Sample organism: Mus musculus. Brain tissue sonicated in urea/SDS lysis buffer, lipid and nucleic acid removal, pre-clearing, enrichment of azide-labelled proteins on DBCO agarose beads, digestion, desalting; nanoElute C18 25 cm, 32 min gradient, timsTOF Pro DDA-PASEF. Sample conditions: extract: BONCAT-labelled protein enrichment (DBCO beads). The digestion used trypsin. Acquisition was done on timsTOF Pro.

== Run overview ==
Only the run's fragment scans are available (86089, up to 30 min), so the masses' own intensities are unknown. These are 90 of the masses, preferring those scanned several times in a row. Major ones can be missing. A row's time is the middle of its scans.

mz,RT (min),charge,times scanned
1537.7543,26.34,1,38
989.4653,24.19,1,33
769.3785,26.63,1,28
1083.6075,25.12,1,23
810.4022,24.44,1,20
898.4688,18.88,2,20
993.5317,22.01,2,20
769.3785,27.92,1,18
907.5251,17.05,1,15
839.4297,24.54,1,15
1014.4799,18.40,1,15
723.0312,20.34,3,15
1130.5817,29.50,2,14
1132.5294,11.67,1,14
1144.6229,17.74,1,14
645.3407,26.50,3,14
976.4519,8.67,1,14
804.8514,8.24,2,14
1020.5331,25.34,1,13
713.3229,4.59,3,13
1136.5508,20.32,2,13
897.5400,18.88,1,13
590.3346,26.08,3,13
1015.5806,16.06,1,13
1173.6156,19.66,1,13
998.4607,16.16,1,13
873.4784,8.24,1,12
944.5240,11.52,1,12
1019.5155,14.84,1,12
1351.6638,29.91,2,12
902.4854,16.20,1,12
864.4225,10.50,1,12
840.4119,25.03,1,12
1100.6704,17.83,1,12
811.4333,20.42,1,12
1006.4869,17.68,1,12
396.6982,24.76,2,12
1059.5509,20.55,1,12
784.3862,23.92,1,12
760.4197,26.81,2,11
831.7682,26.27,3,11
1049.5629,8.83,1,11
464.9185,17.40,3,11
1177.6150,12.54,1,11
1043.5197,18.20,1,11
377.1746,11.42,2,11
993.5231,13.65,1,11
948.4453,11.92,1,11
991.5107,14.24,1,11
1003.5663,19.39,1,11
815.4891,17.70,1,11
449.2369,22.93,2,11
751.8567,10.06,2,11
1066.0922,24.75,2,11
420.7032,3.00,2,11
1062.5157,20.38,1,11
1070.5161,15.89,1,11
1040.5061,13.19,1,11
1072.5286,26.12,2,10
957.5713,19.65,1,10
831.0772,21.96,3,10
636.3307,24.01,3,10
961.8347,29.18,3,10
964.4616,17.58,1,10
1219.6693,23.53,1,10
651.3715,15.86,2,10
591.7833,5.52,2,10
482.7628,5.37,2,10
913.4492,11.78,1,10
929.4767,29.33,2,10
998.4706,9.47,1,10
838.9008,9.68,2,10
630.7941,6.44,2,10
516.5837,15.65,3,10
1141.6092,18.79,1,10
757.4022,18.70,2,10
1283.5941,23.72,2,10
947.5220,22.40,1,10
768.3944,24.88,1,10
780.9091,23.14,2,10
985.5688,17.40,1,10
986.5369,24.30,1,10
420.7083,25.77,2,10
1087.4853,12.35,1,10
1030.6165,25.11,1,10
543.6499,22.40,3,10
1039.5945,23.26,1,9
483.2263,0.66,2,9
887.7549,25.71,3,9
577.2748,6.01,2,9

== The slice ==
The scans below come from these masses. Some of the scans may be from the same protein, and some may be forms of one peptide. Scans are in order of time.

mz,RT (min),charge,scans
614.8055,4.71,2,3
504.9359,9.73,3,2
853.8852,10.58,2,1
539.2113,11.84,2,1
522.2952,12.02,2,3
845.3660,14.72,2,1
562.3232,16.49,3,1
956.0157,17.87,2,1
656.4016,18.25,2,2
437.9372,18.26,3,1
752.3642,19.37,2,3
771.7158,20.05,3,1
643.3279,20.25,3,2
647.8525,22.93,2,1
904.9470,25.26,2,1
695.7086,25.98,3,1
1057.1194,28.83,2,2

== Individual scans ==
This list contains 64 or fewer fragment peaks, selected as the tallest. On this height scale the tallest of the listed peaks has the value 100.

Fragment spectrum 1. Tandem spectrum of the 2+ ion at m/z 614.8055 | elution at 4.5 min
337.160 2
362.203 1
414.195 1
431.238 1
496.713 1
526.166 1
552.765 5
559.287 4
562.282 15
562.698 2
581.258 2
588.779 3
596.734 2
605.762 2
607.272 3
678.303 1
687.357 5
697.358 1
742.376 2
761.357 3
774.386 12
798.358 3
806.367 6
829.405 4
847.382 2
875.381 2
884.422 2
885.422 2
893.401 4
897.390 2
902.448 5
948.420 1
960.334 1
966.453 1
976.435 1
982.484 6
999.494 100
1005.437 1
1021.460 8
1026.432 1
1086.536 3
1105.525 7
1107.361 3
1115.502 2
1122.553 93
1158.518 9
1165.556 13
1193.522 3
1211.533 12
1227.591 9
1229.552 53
Interpretation: TQPQSQQQQR
Match probability: 99%
Source protein: Cytoplasmic polyadenylation element-binding protein 3 (Cpeb3, Q7TN99)
Explained peaks:
337.160 2 ?
362.203 1 ?
414.195 1 ?
431.238 1 y3
496.713 1 ?
526.166 1 ?
552.765 5 ?
559.287 4 y4
562.282 15 ?
562.698 2 ?
581.258 2 ?
588.779 3 ?
596.734 2 ?
605.762 2 ?
607.272 3 ?
678.303 1 ?
687.357 5 y5
697.358 1 ?
742.376 2 ?
761.357 3 ?
774.386 12 y6
798.358 3 ?
806.367 6 ?
829.405 4 ?
847.382 2 ?
875.381 2 ?
884.422 2 y7-H2O
885.422 2 y7-NH3
893.401 4 ?
897.390 2 ?
902.448 5 y7
948.420 1 ?
960.334 1 ?
966.453 1 ?
976.435 1 ?
982.484 6 y8-NH3
999.494 100 y8
1005.437 1 ?
1021.460 8 ?
1026.432 1 ?
1086.536 3 ?
1105.525 7 ?
1107.361 3 ?
1115.502 2 ?
1122.553 93 ?
1158.518 9 ?
1165.556 13 ?
1193.522 3 ?
1211.533 12 ?
1227.591 9 ?
1229.552 53 ?

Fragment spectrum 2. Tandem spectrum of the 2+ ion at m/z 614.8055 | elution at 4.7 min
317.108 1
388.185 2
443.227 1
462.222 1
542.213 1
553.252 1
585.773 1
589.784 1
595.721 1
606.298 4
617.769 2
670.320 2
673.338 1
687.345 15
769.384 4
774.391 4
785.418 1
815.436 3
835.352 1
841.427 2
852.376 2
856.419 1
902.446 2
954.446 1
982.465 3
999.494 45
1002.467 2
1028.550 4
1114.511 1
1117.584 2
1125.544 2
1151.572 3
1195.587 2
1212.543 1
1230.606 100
Same precursor as scan 1 and at about the same time. The peaks in common include scan 1's y5, y6, y7 and y8.
Interpretation: TQPQSQQQQR
Match probability: 99%
Source protein: Cytoplasmic polyadenylation element-binding protein 3 (Cpeb3, Q7TN99)
Explained peaks:
317.108 1 ?
388.185 2 ?
443.227 1 ?
462.222 1 ?
542.213 1 ?
553.252 1 ?
585.773 1 ?
589.784 1 ?
595.721 1 ?
606.298 4 p-NH3^2
617.769 2 ?
670.320 2 b6
673.338 1 ?
687.345 15 y5
769.384 4 ?
774.391 4 y6
785.418 1 ?
815.436 3 ?
835.352 1 ?
841.427 2 ?
852.376 2 ?
856.419 1 ?
902.446 2 y7
954.446 1 ?
982.465 3 y8-NH3
999.494 45 y8
1002.467 2 ?
1028.550 4 ?
1114.511 1 ?
1117.584 2 ?
1125.544 2 ?
1151.572 3 ?
1195.587 2 ?
1212.543 1 ?
1230.606 100 ?

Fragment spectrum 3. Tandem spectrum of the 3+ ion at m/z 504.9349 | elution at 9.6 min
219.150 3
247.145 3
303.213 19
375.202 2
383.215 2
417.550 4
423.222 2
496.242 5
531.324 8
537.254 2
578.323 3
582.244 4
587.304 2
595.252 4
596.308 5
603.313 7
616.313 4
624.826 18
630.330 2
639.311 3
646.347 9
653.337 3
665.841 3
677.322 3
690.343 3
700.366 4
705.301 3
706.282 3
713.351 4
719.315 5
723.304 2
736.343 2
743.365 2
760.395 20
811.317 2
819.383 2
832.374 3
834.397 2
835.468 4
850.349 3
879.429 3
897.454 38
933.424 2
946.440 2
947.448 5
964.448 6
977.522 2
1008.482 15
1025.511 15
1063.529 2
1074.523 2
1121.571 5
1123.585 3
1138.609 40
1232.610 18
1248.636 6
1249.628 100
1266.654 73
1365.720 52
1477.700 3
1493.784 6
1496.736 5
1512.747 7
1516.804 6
Interpretation: FVQLQHNDIDKR
Match probability: 99%
Source protein: Cytoplasmic polyadenylation element-binding protein 3 (Cpeb3, Q7TN99)
Explained peaks:
219.150 3 a2
247.145 3 b2
303.213 19 y2
375.202 2 b3
383.215 2 ?
417.550 4 ?
423.222 2 ?
496.242 5 ?
531.324 8 y4
537.254 2 ?
578.323 3 ?
582.244 4 ?
587.304 2 ?
595.252 4 ?
596.308 5 ?
603.313 7 ?
616.313 4 ?
624.826 18 y10-H2O^2
630.330 2 ?
639.311 3 ?
646.347 9 y5
653.337 3 ?
665.841 3 ?
677.322 3 ?
690.343 3 ?
700.366 4 ?
705.301 3 ?
706.282 3 ?
713.351 4 ?
719.315 5 ?
723.304 2 ?
736.343 2 ?
743.365 2 y6-NH3
760.395 20 y6
811.317 2 ?
819.383 2 ?
832.374 3 ?
834.397 2 ?
835.468 4 ?
850.349 3 ?
879.429 3 ?
897.454 38 y7
933.424 2 ?
946.440 2 ?
947.448 5 ?
964.448 6 ?
977.522 2 ?
1008.482 15 y8-NH3
1025.511 15 y8
1063.529 2 ?
1074.523 2 ?
1121.571 5 y9-NH3
1123.585 3 ?
1138.609 40 ?
1232.610 18 ?
1248.636 6 y10-H2O
1249.628 100 y10-NH3
1266.654 73 y10
1365.720 52 y11
1477.700 3 ?
1493.784 6 ?
1496.736 5 ?
1512.747 7 ?
1516.804 6 ?

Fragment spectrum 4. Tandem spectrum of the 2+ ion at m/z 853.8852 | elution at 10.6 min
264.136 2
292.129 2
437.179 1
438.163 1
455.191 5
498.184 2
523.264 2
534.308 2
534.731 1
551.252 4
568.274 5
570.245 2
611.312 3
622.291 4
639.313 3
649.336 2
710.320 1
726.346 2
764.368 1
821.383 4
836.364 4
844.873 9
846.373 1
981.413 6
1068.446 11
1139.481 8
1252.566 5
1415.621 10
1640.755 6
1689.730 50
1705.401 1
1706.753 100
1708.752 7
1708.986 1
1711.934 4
Interpretation: QYYLASC(cam)GDDC(cam)KVK
Match probability: 99%
Source protein: EARP and GARP complex-interacting protein 1 (Eipr1, Q8K0G5)
Explained peaks:
264.136 2 a2
292.129 2 b2
437.179 1 b3-H2O
438.163 1 b3-NH3
455.191 5 b3
498.184 2 ?
523.264 2 ?
534.308 2 y4
534.731 1 y9^2
551.252 4 b4-NH3
568.274 5 b4
570.245 2 y10^2
611.312 3 ?
622.291 4 b5-NH3
639.313 3 b5
649.336 2 y5
710.320 1 ?
726.346 2 b6
764.368 1 y6
821.383 4 y7
836.364 4 ?
844.873 9 p-H2O^2
846.373 1 ?
981.413 6 y8
1068.446 11 y9
1139.481 8 y10
1252.566 5 y11
1415.621 10 y12
1640.755 6 ?
1689.730 50 ?
1705.401 1 ?
1706.753 100 p
1708.752 7 ?
1708.986 1 ?
1711.934 4 ?

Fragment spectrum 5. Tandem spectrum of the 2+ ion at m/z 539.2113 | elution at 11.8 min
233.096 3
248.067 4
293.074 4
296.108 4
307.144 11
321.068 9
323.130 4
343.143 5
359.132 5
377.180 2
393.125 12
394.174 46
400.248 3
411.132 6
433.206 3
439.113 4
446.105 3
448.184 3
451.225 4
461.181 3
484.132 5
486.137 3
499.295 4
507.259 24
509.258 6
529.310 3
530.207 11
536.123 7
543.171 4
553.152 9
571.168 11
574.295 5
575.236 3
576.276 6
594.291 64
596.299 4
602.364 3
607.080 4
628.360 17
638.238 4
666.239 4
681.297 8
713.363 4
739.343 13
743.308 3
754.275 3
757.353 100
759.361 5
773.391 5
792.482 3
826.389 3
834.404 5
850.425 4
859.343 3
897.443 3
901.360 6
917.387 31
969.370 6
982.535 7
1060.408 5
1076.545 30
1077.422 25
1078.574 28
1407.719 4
Interpretation: C(cam)C(cam)YSISC(cam)K
Match probability: 99%
Source protein: ADP-ribosylation factor-like protein 8B (Arl8b, Q9CQW2) (or a close relative)
Explained peaks:
233.096 3 ?
248.067 4 ?
293.074 4 a2
296.108 4 ?
307.144 11 y2
321.068 9 b2
323.130 4 ?
343.143 5 ?
359.132 5 ?
377.180 2 ?
393.125 12 int C(cam)YS-H2O
394.174 46 y3
400.248 3 ?
411.132 6 int C(cam)YS
433.206 3 ?
439.113 4 ?
446.105 3 ?
448.184 3 int SISC(cam)
451.225 4 ?
461.181 3 ?
484.132 5 b3
486.137 3 ?
499.295 4 ?
507.259 24 y4
509.258 6 ?
529.310 3 ?
530.207 11 p-H2O^2
536.123 7 ?
543.171 4 a4
553.152 9 b4-H2O
571.168 11 b4
574.295 5 ?
575.236 3 ?
576.276 6 y5-H2O
594.291 64 y5
596.299 4 ?
602.364 3 ?
607.080 4 ?
628.360 17 ?
638.238 4 ?
666.239 4 b5-H2O
681.297 8 ?
713.363 4 ?
739.343 13 y6-H2O
743.308 3 ?
754.275 3 ?
757.353 100 y6
759.361 5 ?
773.391 5 ?
792.482 3 ?
826.389 3 ?
834.404 5 ?
850.425 4 ?
859.343 3 ?
897.443 3 ?
901.360 6 ?
917.387 31 y7
969.370 6 ?
982.535 7 ?
1060.408 5 ?
1076.545 30 ?
1077.422 25 p
1078.574 28 ?
1407.719 4 ?

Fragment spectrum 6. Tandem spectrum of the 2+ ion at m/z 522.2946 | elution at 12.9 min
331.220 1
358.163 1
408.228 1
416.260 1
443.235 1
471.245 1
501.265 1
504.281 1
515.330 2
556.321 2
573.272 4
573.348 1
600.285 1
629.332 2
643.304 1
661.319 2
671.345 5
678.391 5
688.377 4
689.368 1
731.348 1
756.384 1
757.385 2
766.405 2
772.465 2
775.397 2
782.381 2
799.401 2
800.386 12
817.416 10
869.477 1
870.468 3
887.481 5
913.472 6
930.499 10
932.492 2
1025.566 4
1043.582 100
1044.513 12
Interpretation: LLEDLERR
Match probability: 99%
Source protein: Exonuclease 3'-5' domain-containing protein 2 (Exd2, Q8VEG4)
Explained peaks:
331.220 1 y2
358.163 1 int LED
408.228 1 ?
416.260 1 ?
443.235 1 y3-NH3
471.245 1 b4
501.265 1 ?
504.281 1 ?
515.330 2 ?
556.321 2 y4-NH3
573.272 4 ?
573.348 1 y4
600.285 1 ?
629.332 2 ?
643.304 1 ?
661.319 2 ?
671.345 5 y5-NH3
678.391 5 ?
688.377 4 y5
689.368 1 ?
731.348 1 ?
756.384 1 ?
757.385 2 ?
766.405 2 ?
772.465 2 ?
775.397 2 ?
782.381 2 ?
799.401 2 y6-H2O
800.386 12 y6-NH3
817.416 10 y6
869.477 1 b7
870.468 3 ?
887.481 5 ?
913.472 6 y7-NH3
930.499 10 y7
932.492 2 ?
1025.566 4 ?
1043.582 100 p
1044.513 12 ?

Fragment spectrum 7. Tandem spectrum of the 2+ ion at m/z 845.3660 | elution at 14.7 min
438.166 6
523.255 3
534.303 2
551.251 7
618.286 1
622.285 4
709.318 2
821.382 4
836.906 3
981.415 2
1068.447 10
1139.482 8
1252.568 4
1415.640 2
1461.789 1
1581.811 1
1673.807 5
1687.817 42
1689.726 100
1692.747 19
Against scan 4, this peptide measures about 17.04 Da lighter. Recurring here: that scan's y4, y7, y8, y9, y10, y11 and y12. Shifted by that mass: that scan's b5 to 622.285, b6 to 709.318.
Interpretation: (pyro)-QYYLASC(cam)GDDC(cam)KVK
Match probability: 99%
Source protein: EARP and GARP complex-interacting protein 1 (Eipr1, Q8K0G5)
Explained peaks:
438.166 6 b3
523.255 3 a4
534.303 2 y4
551.251 7 b4
618.286 1 ?
622.285 4 b5
709.318 2 b6
821.382 4 y7
836.906 3 ?
981.415 2 y8
1068.447 10 y9
1139.482 8 y10
1252.568 4 y11
1415.640 2 y12
1461.789 1 ?
1581.811 1 ?
1673.807 5 ?
1687.817 42 ?
1689.726 100 p
1692.747 19 ?

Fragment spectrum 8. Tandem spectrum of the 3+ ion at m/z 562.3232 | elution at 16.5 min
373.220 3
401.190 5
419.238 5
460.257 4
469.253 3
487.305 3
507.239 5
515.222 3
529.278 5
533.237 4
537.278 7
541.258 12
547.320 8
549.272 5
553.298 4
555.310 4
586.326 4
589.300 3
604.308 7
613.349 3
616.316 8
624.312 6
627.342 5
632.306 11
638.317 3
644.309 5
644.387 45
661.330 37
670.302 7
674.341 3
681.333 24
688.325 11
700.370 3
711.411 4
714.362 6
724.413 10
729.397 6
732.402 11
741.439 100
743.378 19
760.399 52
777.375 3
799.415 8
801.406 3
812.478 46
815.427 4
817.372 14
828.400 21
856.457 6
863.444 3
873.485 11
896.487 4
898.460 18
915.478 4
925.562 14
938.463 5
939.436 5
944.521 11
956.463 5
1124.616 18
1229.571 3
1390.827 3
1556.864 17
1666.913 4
Interpretation: KPFSSNVIAPPKFPR
Match probability: 99%
Source protein: Cytoplasmic polyadenylation element-binding protein 3 (Cpeb3, Q7TN99)
Explained peaks:
373.220 3 b3
401.190 5 ?
419.238 5 y3
460.257 4 b4
469.253 3 ?
487.305 3 ?
507.239 5 ?
515.222 3 ?
529.278 5 b5-H2O
533.237 4 int PFSSN
537.278 7 ?
541.258 12 ?
547.320 8 ?
549.272 5 ?
553.298 4 ?
555.310 4 ?
586.326 4 ?
589.300 3 ?
604.308 7 ?
613.349 3 y11^2
616.316 8 ?
624.312 6 ?
627.342 5 ?
632.306 11 int PFSSNV
638.317 3 ?
644.309 5 b6-NH3
644.387 45 y5
661.330 37 b6
670.302 7 ?
674.341 3 ?
681.333 24 ?
688.325 11 ?
700.370 3 ?
711.411 4 ?
714.362 6 ?
724.413 10 y6-NH3
729.397 6 ?
732.402 11 a7
741.439 100 y6
743.378 19 b7-NH3
760.399 52 b7
777.375 3 ?
799.415 8 ?
801.406 3 ?
812.478 46 y7
815.427 4 ?
817.372 14 ?
828.400 21 ?
856.457 6 b8-NH3
863.444 3 ?
873.485 11 b8
896.487 4 ?
898.460 18 ?
915.478 4 ?
925.562 14 y8
938.463 5 ?
939.436 5 ?
944.521 11 b9
956.463 5 ?
1124.616 18 ?
1229.571 3 ?
1390.827 3 ?
1556.864 17 y14
1666.913 4 ?

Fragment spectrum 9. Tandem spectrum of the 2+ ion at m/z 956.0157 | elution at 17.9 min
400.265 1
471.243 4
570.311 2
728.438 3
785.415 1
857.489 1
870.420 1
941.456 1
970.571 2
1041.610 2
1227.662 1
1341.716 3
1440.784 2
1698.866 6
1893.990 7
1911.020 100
Interpretation: LVEEVNGEALESQLKPR
Match probability: 99%
Source protein: Exonuclease 3'-5' domain-containing protein 2 (Exd2, Q8VEG4)
Explained peaks:
400.265 1 y3
471.243 4 b4
570.311 2 b5
728.438 3 y6
785.415 1 y14^2
857.489 1 y7
870.420 1 b8
941.456 1 b9
970.571 2 y8
1041.610 2 y9
1227.662 1 y11
1341.716 3 y12
1440.784 2 y13
1698.866 6 y15
1893.990 7 ?
1911.020 100 p

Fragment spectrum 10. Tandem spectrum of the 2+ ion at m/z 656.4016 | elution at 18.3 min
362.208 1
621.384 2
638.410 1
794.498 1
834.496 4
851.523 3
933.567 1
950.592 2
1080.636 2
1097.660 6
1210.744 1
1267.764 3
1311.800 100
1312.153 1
Interpretation: TIFVGGVPRPLR
Match probability: 99%
Source protein: Cytoplasmic polyadenylation element-binding protein 3 (Cpeb3, Q7TN99) (or a close relative)
Explained peaks:
362.208 1 b3
621.384 2 y5-NH3
638.410 1 y5
794.498 1 y7
834.496 4 y8-NH3
851.523 3 y8
933.567 1 y9-NH3
950.592 2 y9
1080.636 2 y10-NH3
1097.660 6 y10
1210.744 1 y11
1267.764 3 ?
1311.800 100 p
1312.153 1 ?

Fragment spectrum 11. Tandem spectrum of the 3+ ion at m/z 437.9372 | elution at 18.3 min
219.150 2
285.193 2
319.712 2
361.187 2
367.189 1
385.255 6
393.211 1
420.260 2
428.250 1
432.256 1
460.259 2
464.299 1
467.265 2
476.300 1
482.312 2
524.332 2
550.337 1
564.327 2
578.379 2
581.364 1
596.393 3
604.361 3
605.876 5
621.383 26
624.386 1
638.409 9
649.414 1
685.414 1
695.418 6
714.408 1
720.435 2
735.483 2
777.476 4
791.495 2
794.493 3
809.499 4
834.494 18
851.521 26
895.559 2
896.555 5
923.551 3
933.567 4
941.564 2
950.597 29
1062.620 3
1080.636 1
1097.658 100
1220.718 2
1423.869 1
The same neutral mass as scan 10, at another charge and at about the same time. The peaks in common include scan 10's y5, y7, y8, y9 and y10.
Interpretation: TIFVGGVPRPLR
Match probability: 99%
Source protein: Cytoplasmic polyadenylation element-binding protein 3 (Cpeb3, Q7TN99) (or a close relative)
Explained peaks:
219.150 2 ?
285.193 2 ?
319.712 2 y5^2
361.187 2 int FVGG
367.189 1 ?
385.255 6 y3
393.211 1 ?
420.260 2 ?
428.250 1 ?
432.256 1 p-NH3^3
460.259 2 ?
464.299 1 int PRPL
467.265 2 ?
476.300 1 ?
482.312 2 ?
524.332 2 y4-NH3
550.337 1 ?
564.327 2 ?
578.379 2 ?
581.364 1 ?
596.393 3 ?
604.361 3 ?
605.876 5 y11^2
621.383 26 y5-NH3
624.386 1 ?
638.409 9 y5
649.414 1 ?
685.414 1 ?
695.418 6 ?
714.408 1 ?
720.435 2 ?
735.483 2 ?
777.476 4 y7-NH3
791.495 2 ?
794.493 3 y7
809.499 4 ?
834.494 18 y8-NH3
851.521 26 y8
895.559 2 ?
896.555 5 ?
923.551 3 ?
933.567 4 y9-NH3
941.564 2 ?
950.597 29 y9
1062.620 3 ?
1080.636 1 y10-NH3
1097.658 100 y10
1220.718 2 ?
1423.869 1 ?

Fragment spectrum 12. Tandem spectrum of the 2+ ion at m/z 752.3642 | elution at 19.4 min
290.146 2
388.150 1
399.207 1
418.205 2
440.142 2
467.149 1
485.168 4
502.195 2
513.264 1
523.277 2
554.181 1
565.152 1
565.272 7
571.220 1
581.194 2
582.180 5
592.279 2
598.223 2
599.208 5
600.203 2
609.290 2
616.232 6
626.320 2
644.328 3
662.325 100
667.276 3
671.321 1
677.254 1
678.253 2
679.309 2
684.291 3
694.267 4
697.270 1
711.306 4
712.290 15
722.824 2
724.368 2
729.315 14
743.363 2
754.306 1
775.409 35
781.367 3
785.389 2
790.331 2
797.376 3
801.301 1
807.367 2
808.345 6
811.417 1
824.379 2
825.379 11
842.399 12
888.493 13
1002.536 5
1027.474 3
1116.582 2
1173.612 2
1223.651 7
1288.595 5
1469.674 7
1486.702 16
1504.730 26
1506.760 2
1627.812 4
Interpretation: TDNGNNLLPFQDR
Match probability: 99%
Source protein: Cytoplasmic polyadenylation element-binding protein 3 (Cpeb3, Q7TN99)
Explained peaks:
290.146 2 y2
388.150 1 b4
399.207 1 ?
418.205 2 y3
440.142 2 ?
467.149 1 ?
485.168 4 b5-NH3
502.195 2 ?
513.264 1 ?
523.277 2 ?
554.181 1 ?
565.152 1 ?
565.272 7 y4
571.220 1 ?
581.194 2 ?
582.180 5 ?
592.279 2 ?
598.223 2 b6-H2O
599.208 5 b6-NH3
600.203 2 ?
609.290 2 ?
616.232 6 b6
626.320 2 ?
644.328 3 y11^2
662.325 100 y5
667.276 3 ?
671.321 1 ?
677.254 1 ?
678.253 2 ?
679.309 2 ?
684.291 3 ?
694.267 4 ?
697.270 1 ?
711.306 4 b7-H2O
712.290 15 b7-NH3
722.824 2 ?
724.368 2 ?
729.315 14 b7
743.363 2 p-H2O^2
754.306 1 ?
775.409 35 y6
781.367 3 ?
785.389 2 ?
790.331 2 ?
797.376 3 ?
801.301 1 ?
807.367 2 ?
808.345 6 ?
811.417 1 ?
824.379 2 ?
825.379 11 b8-NH3
842.399 12 b8
888.493 13 y7
1002.536 5 y8
1027.474 3 ?
1116.582 2 y9
1173.612 2 ?
1223.651 7 ?
1288.595 5 ?
1469.674 7 ?
1486.702 16 ?
1504.730 26 ?
1506.760 2 ?
1627.812 4 ?

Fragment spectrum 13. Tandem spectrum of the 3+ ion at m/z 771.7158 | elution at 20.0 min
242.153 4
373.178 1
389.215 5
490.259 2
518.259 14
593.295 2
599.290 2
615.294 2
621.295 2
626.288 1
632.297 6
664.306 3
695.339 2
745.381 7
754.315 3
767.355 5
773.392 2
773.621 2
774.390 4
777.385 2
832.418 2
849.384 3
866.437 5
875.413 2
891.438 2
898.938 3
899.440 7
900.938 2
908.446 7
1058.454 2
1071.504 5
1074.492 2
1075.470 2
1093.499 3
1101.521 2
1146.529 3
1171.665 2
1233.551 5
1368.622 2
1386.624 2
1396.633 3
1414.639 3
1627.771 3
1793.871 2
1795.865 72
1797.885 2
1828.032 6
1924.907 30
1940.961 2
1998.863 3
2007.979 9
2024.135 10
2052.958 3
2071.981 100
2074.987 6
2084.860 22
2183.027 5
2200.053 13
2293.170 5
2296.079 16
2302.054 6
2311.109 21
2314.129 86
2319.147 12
Interpretation: LQFEPAGRPESPGDYYLM(ox)VK
Match probability: 90%
Source protein: Exonuclease 3'-5' domain-containing protein 2 (Exd2, Q8VEG4)
Explained peaks:
242.153 4 b2
373.178 1 ?
389.215 5 b3
490.259 2 b9-NH3^2
518.259 14 b4
593.295 2 ?
599.290 2 ?
615.294 2 ?
621.295 2 ?
626.288 1 ?
632.297 6 ?
664.306 3 ?
695.339 2 ?
745.381 7 ?
754.315 3 ?
767.355 5 ?
773.392 2 ?
773.621 2 ?
774.390 4 ?
777.385 2 ?
832.418 2 y6
849.384 3 ?
866.437 5 ?
875.413 2 ?
891.438 2 ?
898.938 3 ?
899.440 7 ?
900.938 2 ?
908.446 7 ?
1058.454 2 ?
1071.504 5 ?
1074.492 2 ?
1075.470 2 ?
1093.499 3 ?
1101.521 2 y9
1146.529 3 ?
1171.665 2 ?
1233.551 5 ?
1368.622 2 ?
1386.624 2 ?
1396.633 3 y12-H2O
1414.639 3 y12
1627.771 3 y14
1793.871 2 ?
1795.865 72 y16
1797.885 2 ?
1828.032 6 ?
1924.907 30 y17
1940.961 2 ?
1998.863 3 ?
2007.979 9 y18-CH4SO
2024.135 10 ?
2052.958 3 ?
2071.981 100 y18
2074.987 6 ?
2084.860 22 ?
2183.027 5 y19-NH3
2200.053 13 y19
2293.170 5 ?
2296.079 16 ?
2302.054 6 ?
2311.109 21 ?
2314.129 86 ?
2319.147 12 ?

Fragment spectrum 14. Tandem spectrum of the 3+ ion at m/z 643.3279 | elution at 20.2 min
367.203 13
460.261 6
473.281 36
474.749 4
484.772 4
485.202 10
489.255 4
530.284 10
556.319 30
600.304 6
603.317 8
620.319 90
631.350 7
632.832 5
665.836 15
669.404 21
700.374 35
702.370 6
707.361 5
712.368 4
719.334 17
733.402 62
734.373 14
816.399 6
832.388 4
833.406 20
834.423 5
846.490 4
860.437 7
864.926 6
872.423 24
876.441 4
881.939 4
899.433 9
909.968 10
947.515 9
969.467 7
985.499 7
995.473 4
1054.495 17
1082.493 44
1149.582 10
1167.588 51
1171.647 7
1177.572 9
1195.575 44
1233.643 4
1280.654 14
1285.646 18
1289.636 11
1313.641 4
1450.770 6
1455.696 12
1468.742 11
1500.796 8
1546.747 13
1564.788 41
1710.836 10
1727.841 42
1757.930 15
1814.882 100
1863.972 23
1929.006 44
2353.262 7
Interpretation: LSYPHPGTDNLLM(ox)LNAR
Match probability: 99%
Source protein: a variant or close relative of Cytoplasmic polyadenylation element-binding protein 3 (Cpeb3, Q7TN99)
Explained peaks:
367.203 13 y6^2
460.261 6 ?
473.281 36 y4
474.749 4 ?
484.772 4 ?
485.202 10 int PGTDN
489.255 4 ?
530.284 10 ?
556.319 30 y5-CH4SO
600.304 6 ?
603.317 8 ?
620.319 90 y5
631.350 7 ?
632.832 5 ?
665.836 15 y12^2
669.404 21 y6-CH4SO
700.374 35 ?
702.370 6 y13-CH4SO^2
707.361 5 ?
712.368 4 ?
719.334 17 b13-H2O^2
733.402 62 y6
734.373 14 y13^2
816.399 6 ?
832.388 4 ?
833.406 20 b15-NH3^2
834.423 5 ?
846.490 4 y7
860.437 7 ?
864.926 6 ?
872.423 24 ?
876.441 4 ?
881.939 4 ?
899.433 9 y16-NH3^2
909.968 10 ?
947.515 9 ?
969.467 7 ?
985.499 7 ?
995.473 4 ?
1054.495 17 a10
1082.493 44 b10
1149.582 10 ?
1167.588 51 ?
1171.647 7 ?
1177.572 9 b11-H2O
1195.575 44 b11
1233.643 4 y11
1280.654 14 ?
1285.646 18 ?
1289.636 11 ?
1313.641 4 y12-NH3
1450.770 6 ?
1455.696 12 b13
1468.742 11 ?
1500.796 8 y14-CH4SO
1546.747 13 ?
1564.788 41 y14
1710.836 10 y15-NH3
1727.841 42 y15
1757.930 15 ?
1814.882 100 y16
1863.972 23 ?
1929.006 44 ?
2353.262 7 ?

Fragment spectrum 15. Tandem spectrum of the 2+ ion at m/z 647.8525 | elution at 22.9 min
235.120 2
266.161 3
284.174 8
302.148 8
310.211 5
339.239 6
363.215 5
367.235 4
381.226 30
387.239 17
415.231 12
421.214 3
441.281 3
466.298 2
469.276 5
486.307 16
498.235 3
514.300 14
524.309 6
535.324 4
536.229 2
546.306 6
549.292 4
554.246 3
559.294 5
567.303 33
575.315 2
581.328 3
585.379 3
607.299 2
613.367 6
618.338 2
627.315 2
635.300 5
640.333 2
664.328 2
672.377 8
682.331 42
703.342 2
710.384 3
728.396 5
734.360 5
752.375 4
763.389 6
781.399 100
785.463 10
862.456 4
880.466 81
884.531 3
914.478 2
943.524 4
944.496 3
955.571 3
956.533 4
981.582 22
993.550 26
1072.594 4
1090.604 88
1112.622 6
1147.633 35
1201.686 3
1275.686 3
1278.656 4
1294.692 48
Interpretation: FGPLVVDWPHK
Match probability: 99%
Source protein: Cytoplasmic polyadenylation element-binding protein 3 (Cpeb3, Q7TN99) (or a close relative)
Explained peaks:
235.120 2 int PH
266.161 3 y2-H2O
284.174 8 y2
302.148 8 b3
310.211 5 int PLV
339.239 6 ?
363.215 5 y3-H2O
367.235 4 int GPLV
381.226 30 y3
387.239 17 a4
415.231 12 b4
421.214 3 ?
441.281 3 ?
466.298 2 ?
469.276 5 ?
486.307 16 a5
498.235 3 int VDWP
514.300 14 b5
524.309 6 int PLVVD
535.324 4 ?
536.229 2 ?
546.306 6 ?
549.292 4 y4-H2O
554.246 3 ?
559.294 5 ?
567.303 33 y4
575.315 2 ?
581.328 3 ?
585.379 3 a6
607.299 2 ?
613.367 6 b6
618.338 2 ?
627.315 2 ?
635.300 5 ?
640.333 2 ?
664.328 2 y5-H2O
672.377 8 ?
682.331 42 y5
703.342 2 ?
710.384 3 b7-H2O
728.396 5 b7
734.360 5 ?
752.375 4 ?
763.389 6 y6-H2O
781.399 100 y6
785.463 10 ?
862.456 4 y7-H2O
880.466 81 y7
884.531 3 ?
914.478 2 b8
943.524 4 ?
944.496 3 ?
955.571 3 ?
956.533 4 ?
981.582 22 ?
993.550 26 y8
1072.594 4 y9-H2O
1090.604 88 y9
1112.622 6 ?
1147.633 35 y10
1201.686 3 ?
1275.686 3 ?
1278.656 4 ?
1294.692 48 p

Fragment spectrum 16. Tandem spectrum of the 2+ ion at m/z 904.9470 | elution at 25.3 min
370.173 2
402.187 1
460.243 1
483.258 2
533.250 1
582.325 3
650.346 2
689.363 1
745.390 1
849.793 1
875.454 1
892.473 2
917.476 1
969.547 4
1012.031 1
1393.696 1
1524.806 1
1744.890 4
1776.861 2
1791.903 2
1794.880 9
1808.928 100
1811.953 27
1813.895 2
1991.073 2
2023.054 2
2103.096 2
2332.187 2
Interpretation: (fo)-GVNAIVYM(ox)IDAADREK
Match probability: 35%
Source protein: ADP-ribosylation factor-like protein 8B (Arl8b, Q9CQW2), if the peptide is right
Explained peaks:
370.173 2 b4
402.187 1 ?
460.243 1 ?
483.258 2 b5
533.250 1 ?
582.325 3 b6
650.346 2 ?
689.363 1 y6
745.390 1 b7
849.793 1 ?
875.454 1 ?
892.473 2 ?
917.476 1 y8
969.547 4 ?
1012.031 1 ?
1393.696 1 ?
1524.806 1 ?
1744.890 4 ?
1776.861 2 ?
1791.903 2 ?
1794.880 9 ?
1808.928 100 ?
1811.953 27 ?
1813.895 2 ?
1991.073 2 ?
2023.054 2 ?
2103.096 2 ?
2332.187 2 ?

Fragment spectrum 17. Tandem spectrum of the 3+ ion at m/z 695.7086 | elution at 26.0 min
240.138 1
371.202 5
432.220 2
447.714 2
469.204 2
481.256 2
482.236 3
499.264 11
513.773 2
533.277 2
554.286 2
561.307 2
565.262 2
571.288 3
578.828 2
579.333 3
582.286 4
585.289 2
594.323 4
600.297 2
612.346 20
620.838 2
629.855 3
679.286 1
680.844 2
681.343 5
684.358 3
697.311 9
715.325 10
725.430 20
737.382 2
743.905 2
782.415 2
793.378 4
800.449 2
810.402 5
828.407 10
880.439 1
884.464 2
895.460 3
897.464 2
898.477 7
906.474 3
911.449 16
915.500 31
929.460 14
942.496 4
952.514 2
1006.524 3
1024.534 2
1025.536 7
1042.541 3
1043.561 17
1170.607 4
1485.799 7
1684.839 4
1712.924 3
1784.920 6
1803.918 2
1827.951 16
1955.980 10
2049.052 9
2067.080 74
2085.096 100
Interpretation: EKDNIDITLQW(kyn)LIQHSK
Match probability: 90%
Source protein: ADP-ribosylation factor-like protein 8B (Arl8b, Q9CQW2) (or a close relative)
Explained peaks:
240.138 1 b2-H2O
371.202 5 y3
432.220 2 ?
447.714 2 ?
469.204 2 b4-H2O
481.256 2 y4-H2O
482.236 3 y4-NH3
499.264 11 y4
513.773 2 y8-NH3^2
533.277 2 ?
554.286 2 ?
561.307 2 ?
565.262 2 ?
571.288 3 ?
578.828 2 y9^2
579.333 3 ?
582.286 4 b5-H2O
585.289 2 ?
594.323 4 ?
600.297 2 b5
612.346 20 y5
620.838 2 y10-NH3^2
629.855 3 ?
679.286 1 ?
680.844 2 b11^2
681.343 5 ?
684.358 3 ?
697.311 9 b6-H2O
715.325 10 b6
725.430 20 y6
737.382 2 b12^2
743.905 2 ?
782.415 2 ?
793.378 4 ?
800.449 2 ?
810.402 5 b7-H2O
828.407 10 b7
880.439 1 ?
884.464 2 ?
895.460 3 ?
897.464 2 ?
898.477 7 y7-NH3
906.474 3 ?
911.449 16 b8-H2O
915.500 31 y7
929.460 14 b8
942.496 4 ?
952.514 2 ?
1006.524 3 ?
1024.534 2 b9-H2O
1025.536 7 y8-H2O
1042.541 3 b9
1043.561 17 y8
1170.607 4 b10
1485.799 7 y12
1684.839 4 ?
1712.924 3 y14
1784.920 6 ?
1803.918 2 ?
1827.951 16 y15
1955.980 10 ?
2049.052 9 ?
2067.080 74 ?
2085.096 100 p

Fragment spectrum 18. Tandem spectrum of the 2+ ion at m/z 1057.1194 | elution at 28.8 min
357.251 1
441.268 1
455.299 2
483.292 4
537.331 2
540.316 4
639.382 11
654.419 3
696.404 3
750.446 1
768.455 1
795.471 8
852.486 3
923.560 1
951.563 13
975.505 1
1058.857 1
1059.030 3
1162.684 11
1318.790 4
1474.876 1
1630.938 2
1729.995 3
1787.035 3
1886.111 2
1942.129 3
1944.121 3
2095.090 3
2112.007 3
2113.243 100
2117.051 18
Interpretation: AVGVGVGVGVGVPSPLNPISPLK
Match probability: 99%
Source protein: Cytoplasmic polyadenylation element-binding protein 3 (Cpeb3, Q7TN99)
Explained peaks:
357.251 1 y3
441.268 1 ?
455.299 2 a6
483.292 4 b6
537.331 2 ?
540.316 4 b7
639.382 11 b8
654.419 3 y6
696.404 3 b9
750.446 1 y7-H2O
768.455 1 y7
795.471 8 b10
852.486 3 b11
923.560 1 ?
951.563 13 b12
975.505 1 ?
1058.857 1 ?
1059.030 3 ?
1162.684 11 y11
1318.790 4 y13
1474.876 1 y15
1630.938 2 y17
1729.995 3 y18
1787.035 3 y19
1886.111 2 y20
1942.129 3 ?
1944.121 3 ?
2095.090 3 ?
2112.007 3 ?
2113.243 100 p
2117.051 18 ?

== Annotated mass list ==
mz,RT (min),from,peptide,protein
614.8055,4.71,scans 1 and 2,TQPQSQQQQR,Cpeb3
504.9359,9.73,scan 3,FVQLQHNDIDKR,Cpeb3
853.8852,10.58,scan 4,QYYLASC(cam)GDDC(cam)KVK,Eipr1
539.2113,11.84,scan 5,C(cam)C(cam)YSISC(cam)K,Arl8b (or a close relative)
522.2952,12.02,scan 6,LLEDLERR,Exd2
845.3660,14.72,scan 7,(pyro)-QYYLASC(cam)GDDC(cam)KVK,Eipr1
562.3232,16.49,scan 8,KPFSSNVIAPPKFPR,Cpeb3
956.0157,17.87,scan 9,LVEEVNGEALESQLKPR,Exd2
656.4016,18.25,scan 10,TIFVGGVPRPLR,Cpeb3 (or a close relative)
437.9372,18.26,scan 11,TIFVGGVPRPLR,Cpeb3 (or a close relative)
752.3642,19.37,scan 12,TDNGNNLLPFQDR,Cpeb3
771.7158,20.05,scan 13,LQFEPAGRPESPGDYYLM(ox)VK,Exd2
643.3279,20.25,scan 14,LSYPHPGTDNLLM(ox)LNAR,a variant or close relative of Cpeb3
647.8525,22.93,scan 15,FGPLVVDWPHK,Cpeb3 (or a close relative)
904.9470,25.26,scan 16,(fo)-GVNAIVYM(ox)IDAADREK (only a guess),"Arl8b, if the peptide is right"
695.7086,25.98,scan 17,EKDNIDITLQW(kyn)LIQHSK,Arl8b (or a close relative)
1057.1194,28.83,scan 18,AVGVGVGVGVGVPSPLNPISPLK,Cpeb3

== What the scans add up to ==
- Scans 1, 2, 3, 8, 10, 11, 12, 14, 15 and 18: 8 peptides of Cytoplasmic polyadenylation element-binding protein 3 (Cpeb3, Q7TN99) or of its close relatives.
- Scans 5 and 17: 2 peptides of ADP-ribosylation factor-like protein 8B (Arl8b, Q9CQW2). These scans cover residues 158-182 of its 186 residues. Each could also come from a close relative. Scan 16 may belong here too.
- Scans 6, 9 and 13: 3 peptides of Exonuclease 3'-5' domain-containing protein 2 (Exd2, Q8VEG4). These scans cover residues 329-345, 426-445 and 522-529 of its 650 residues.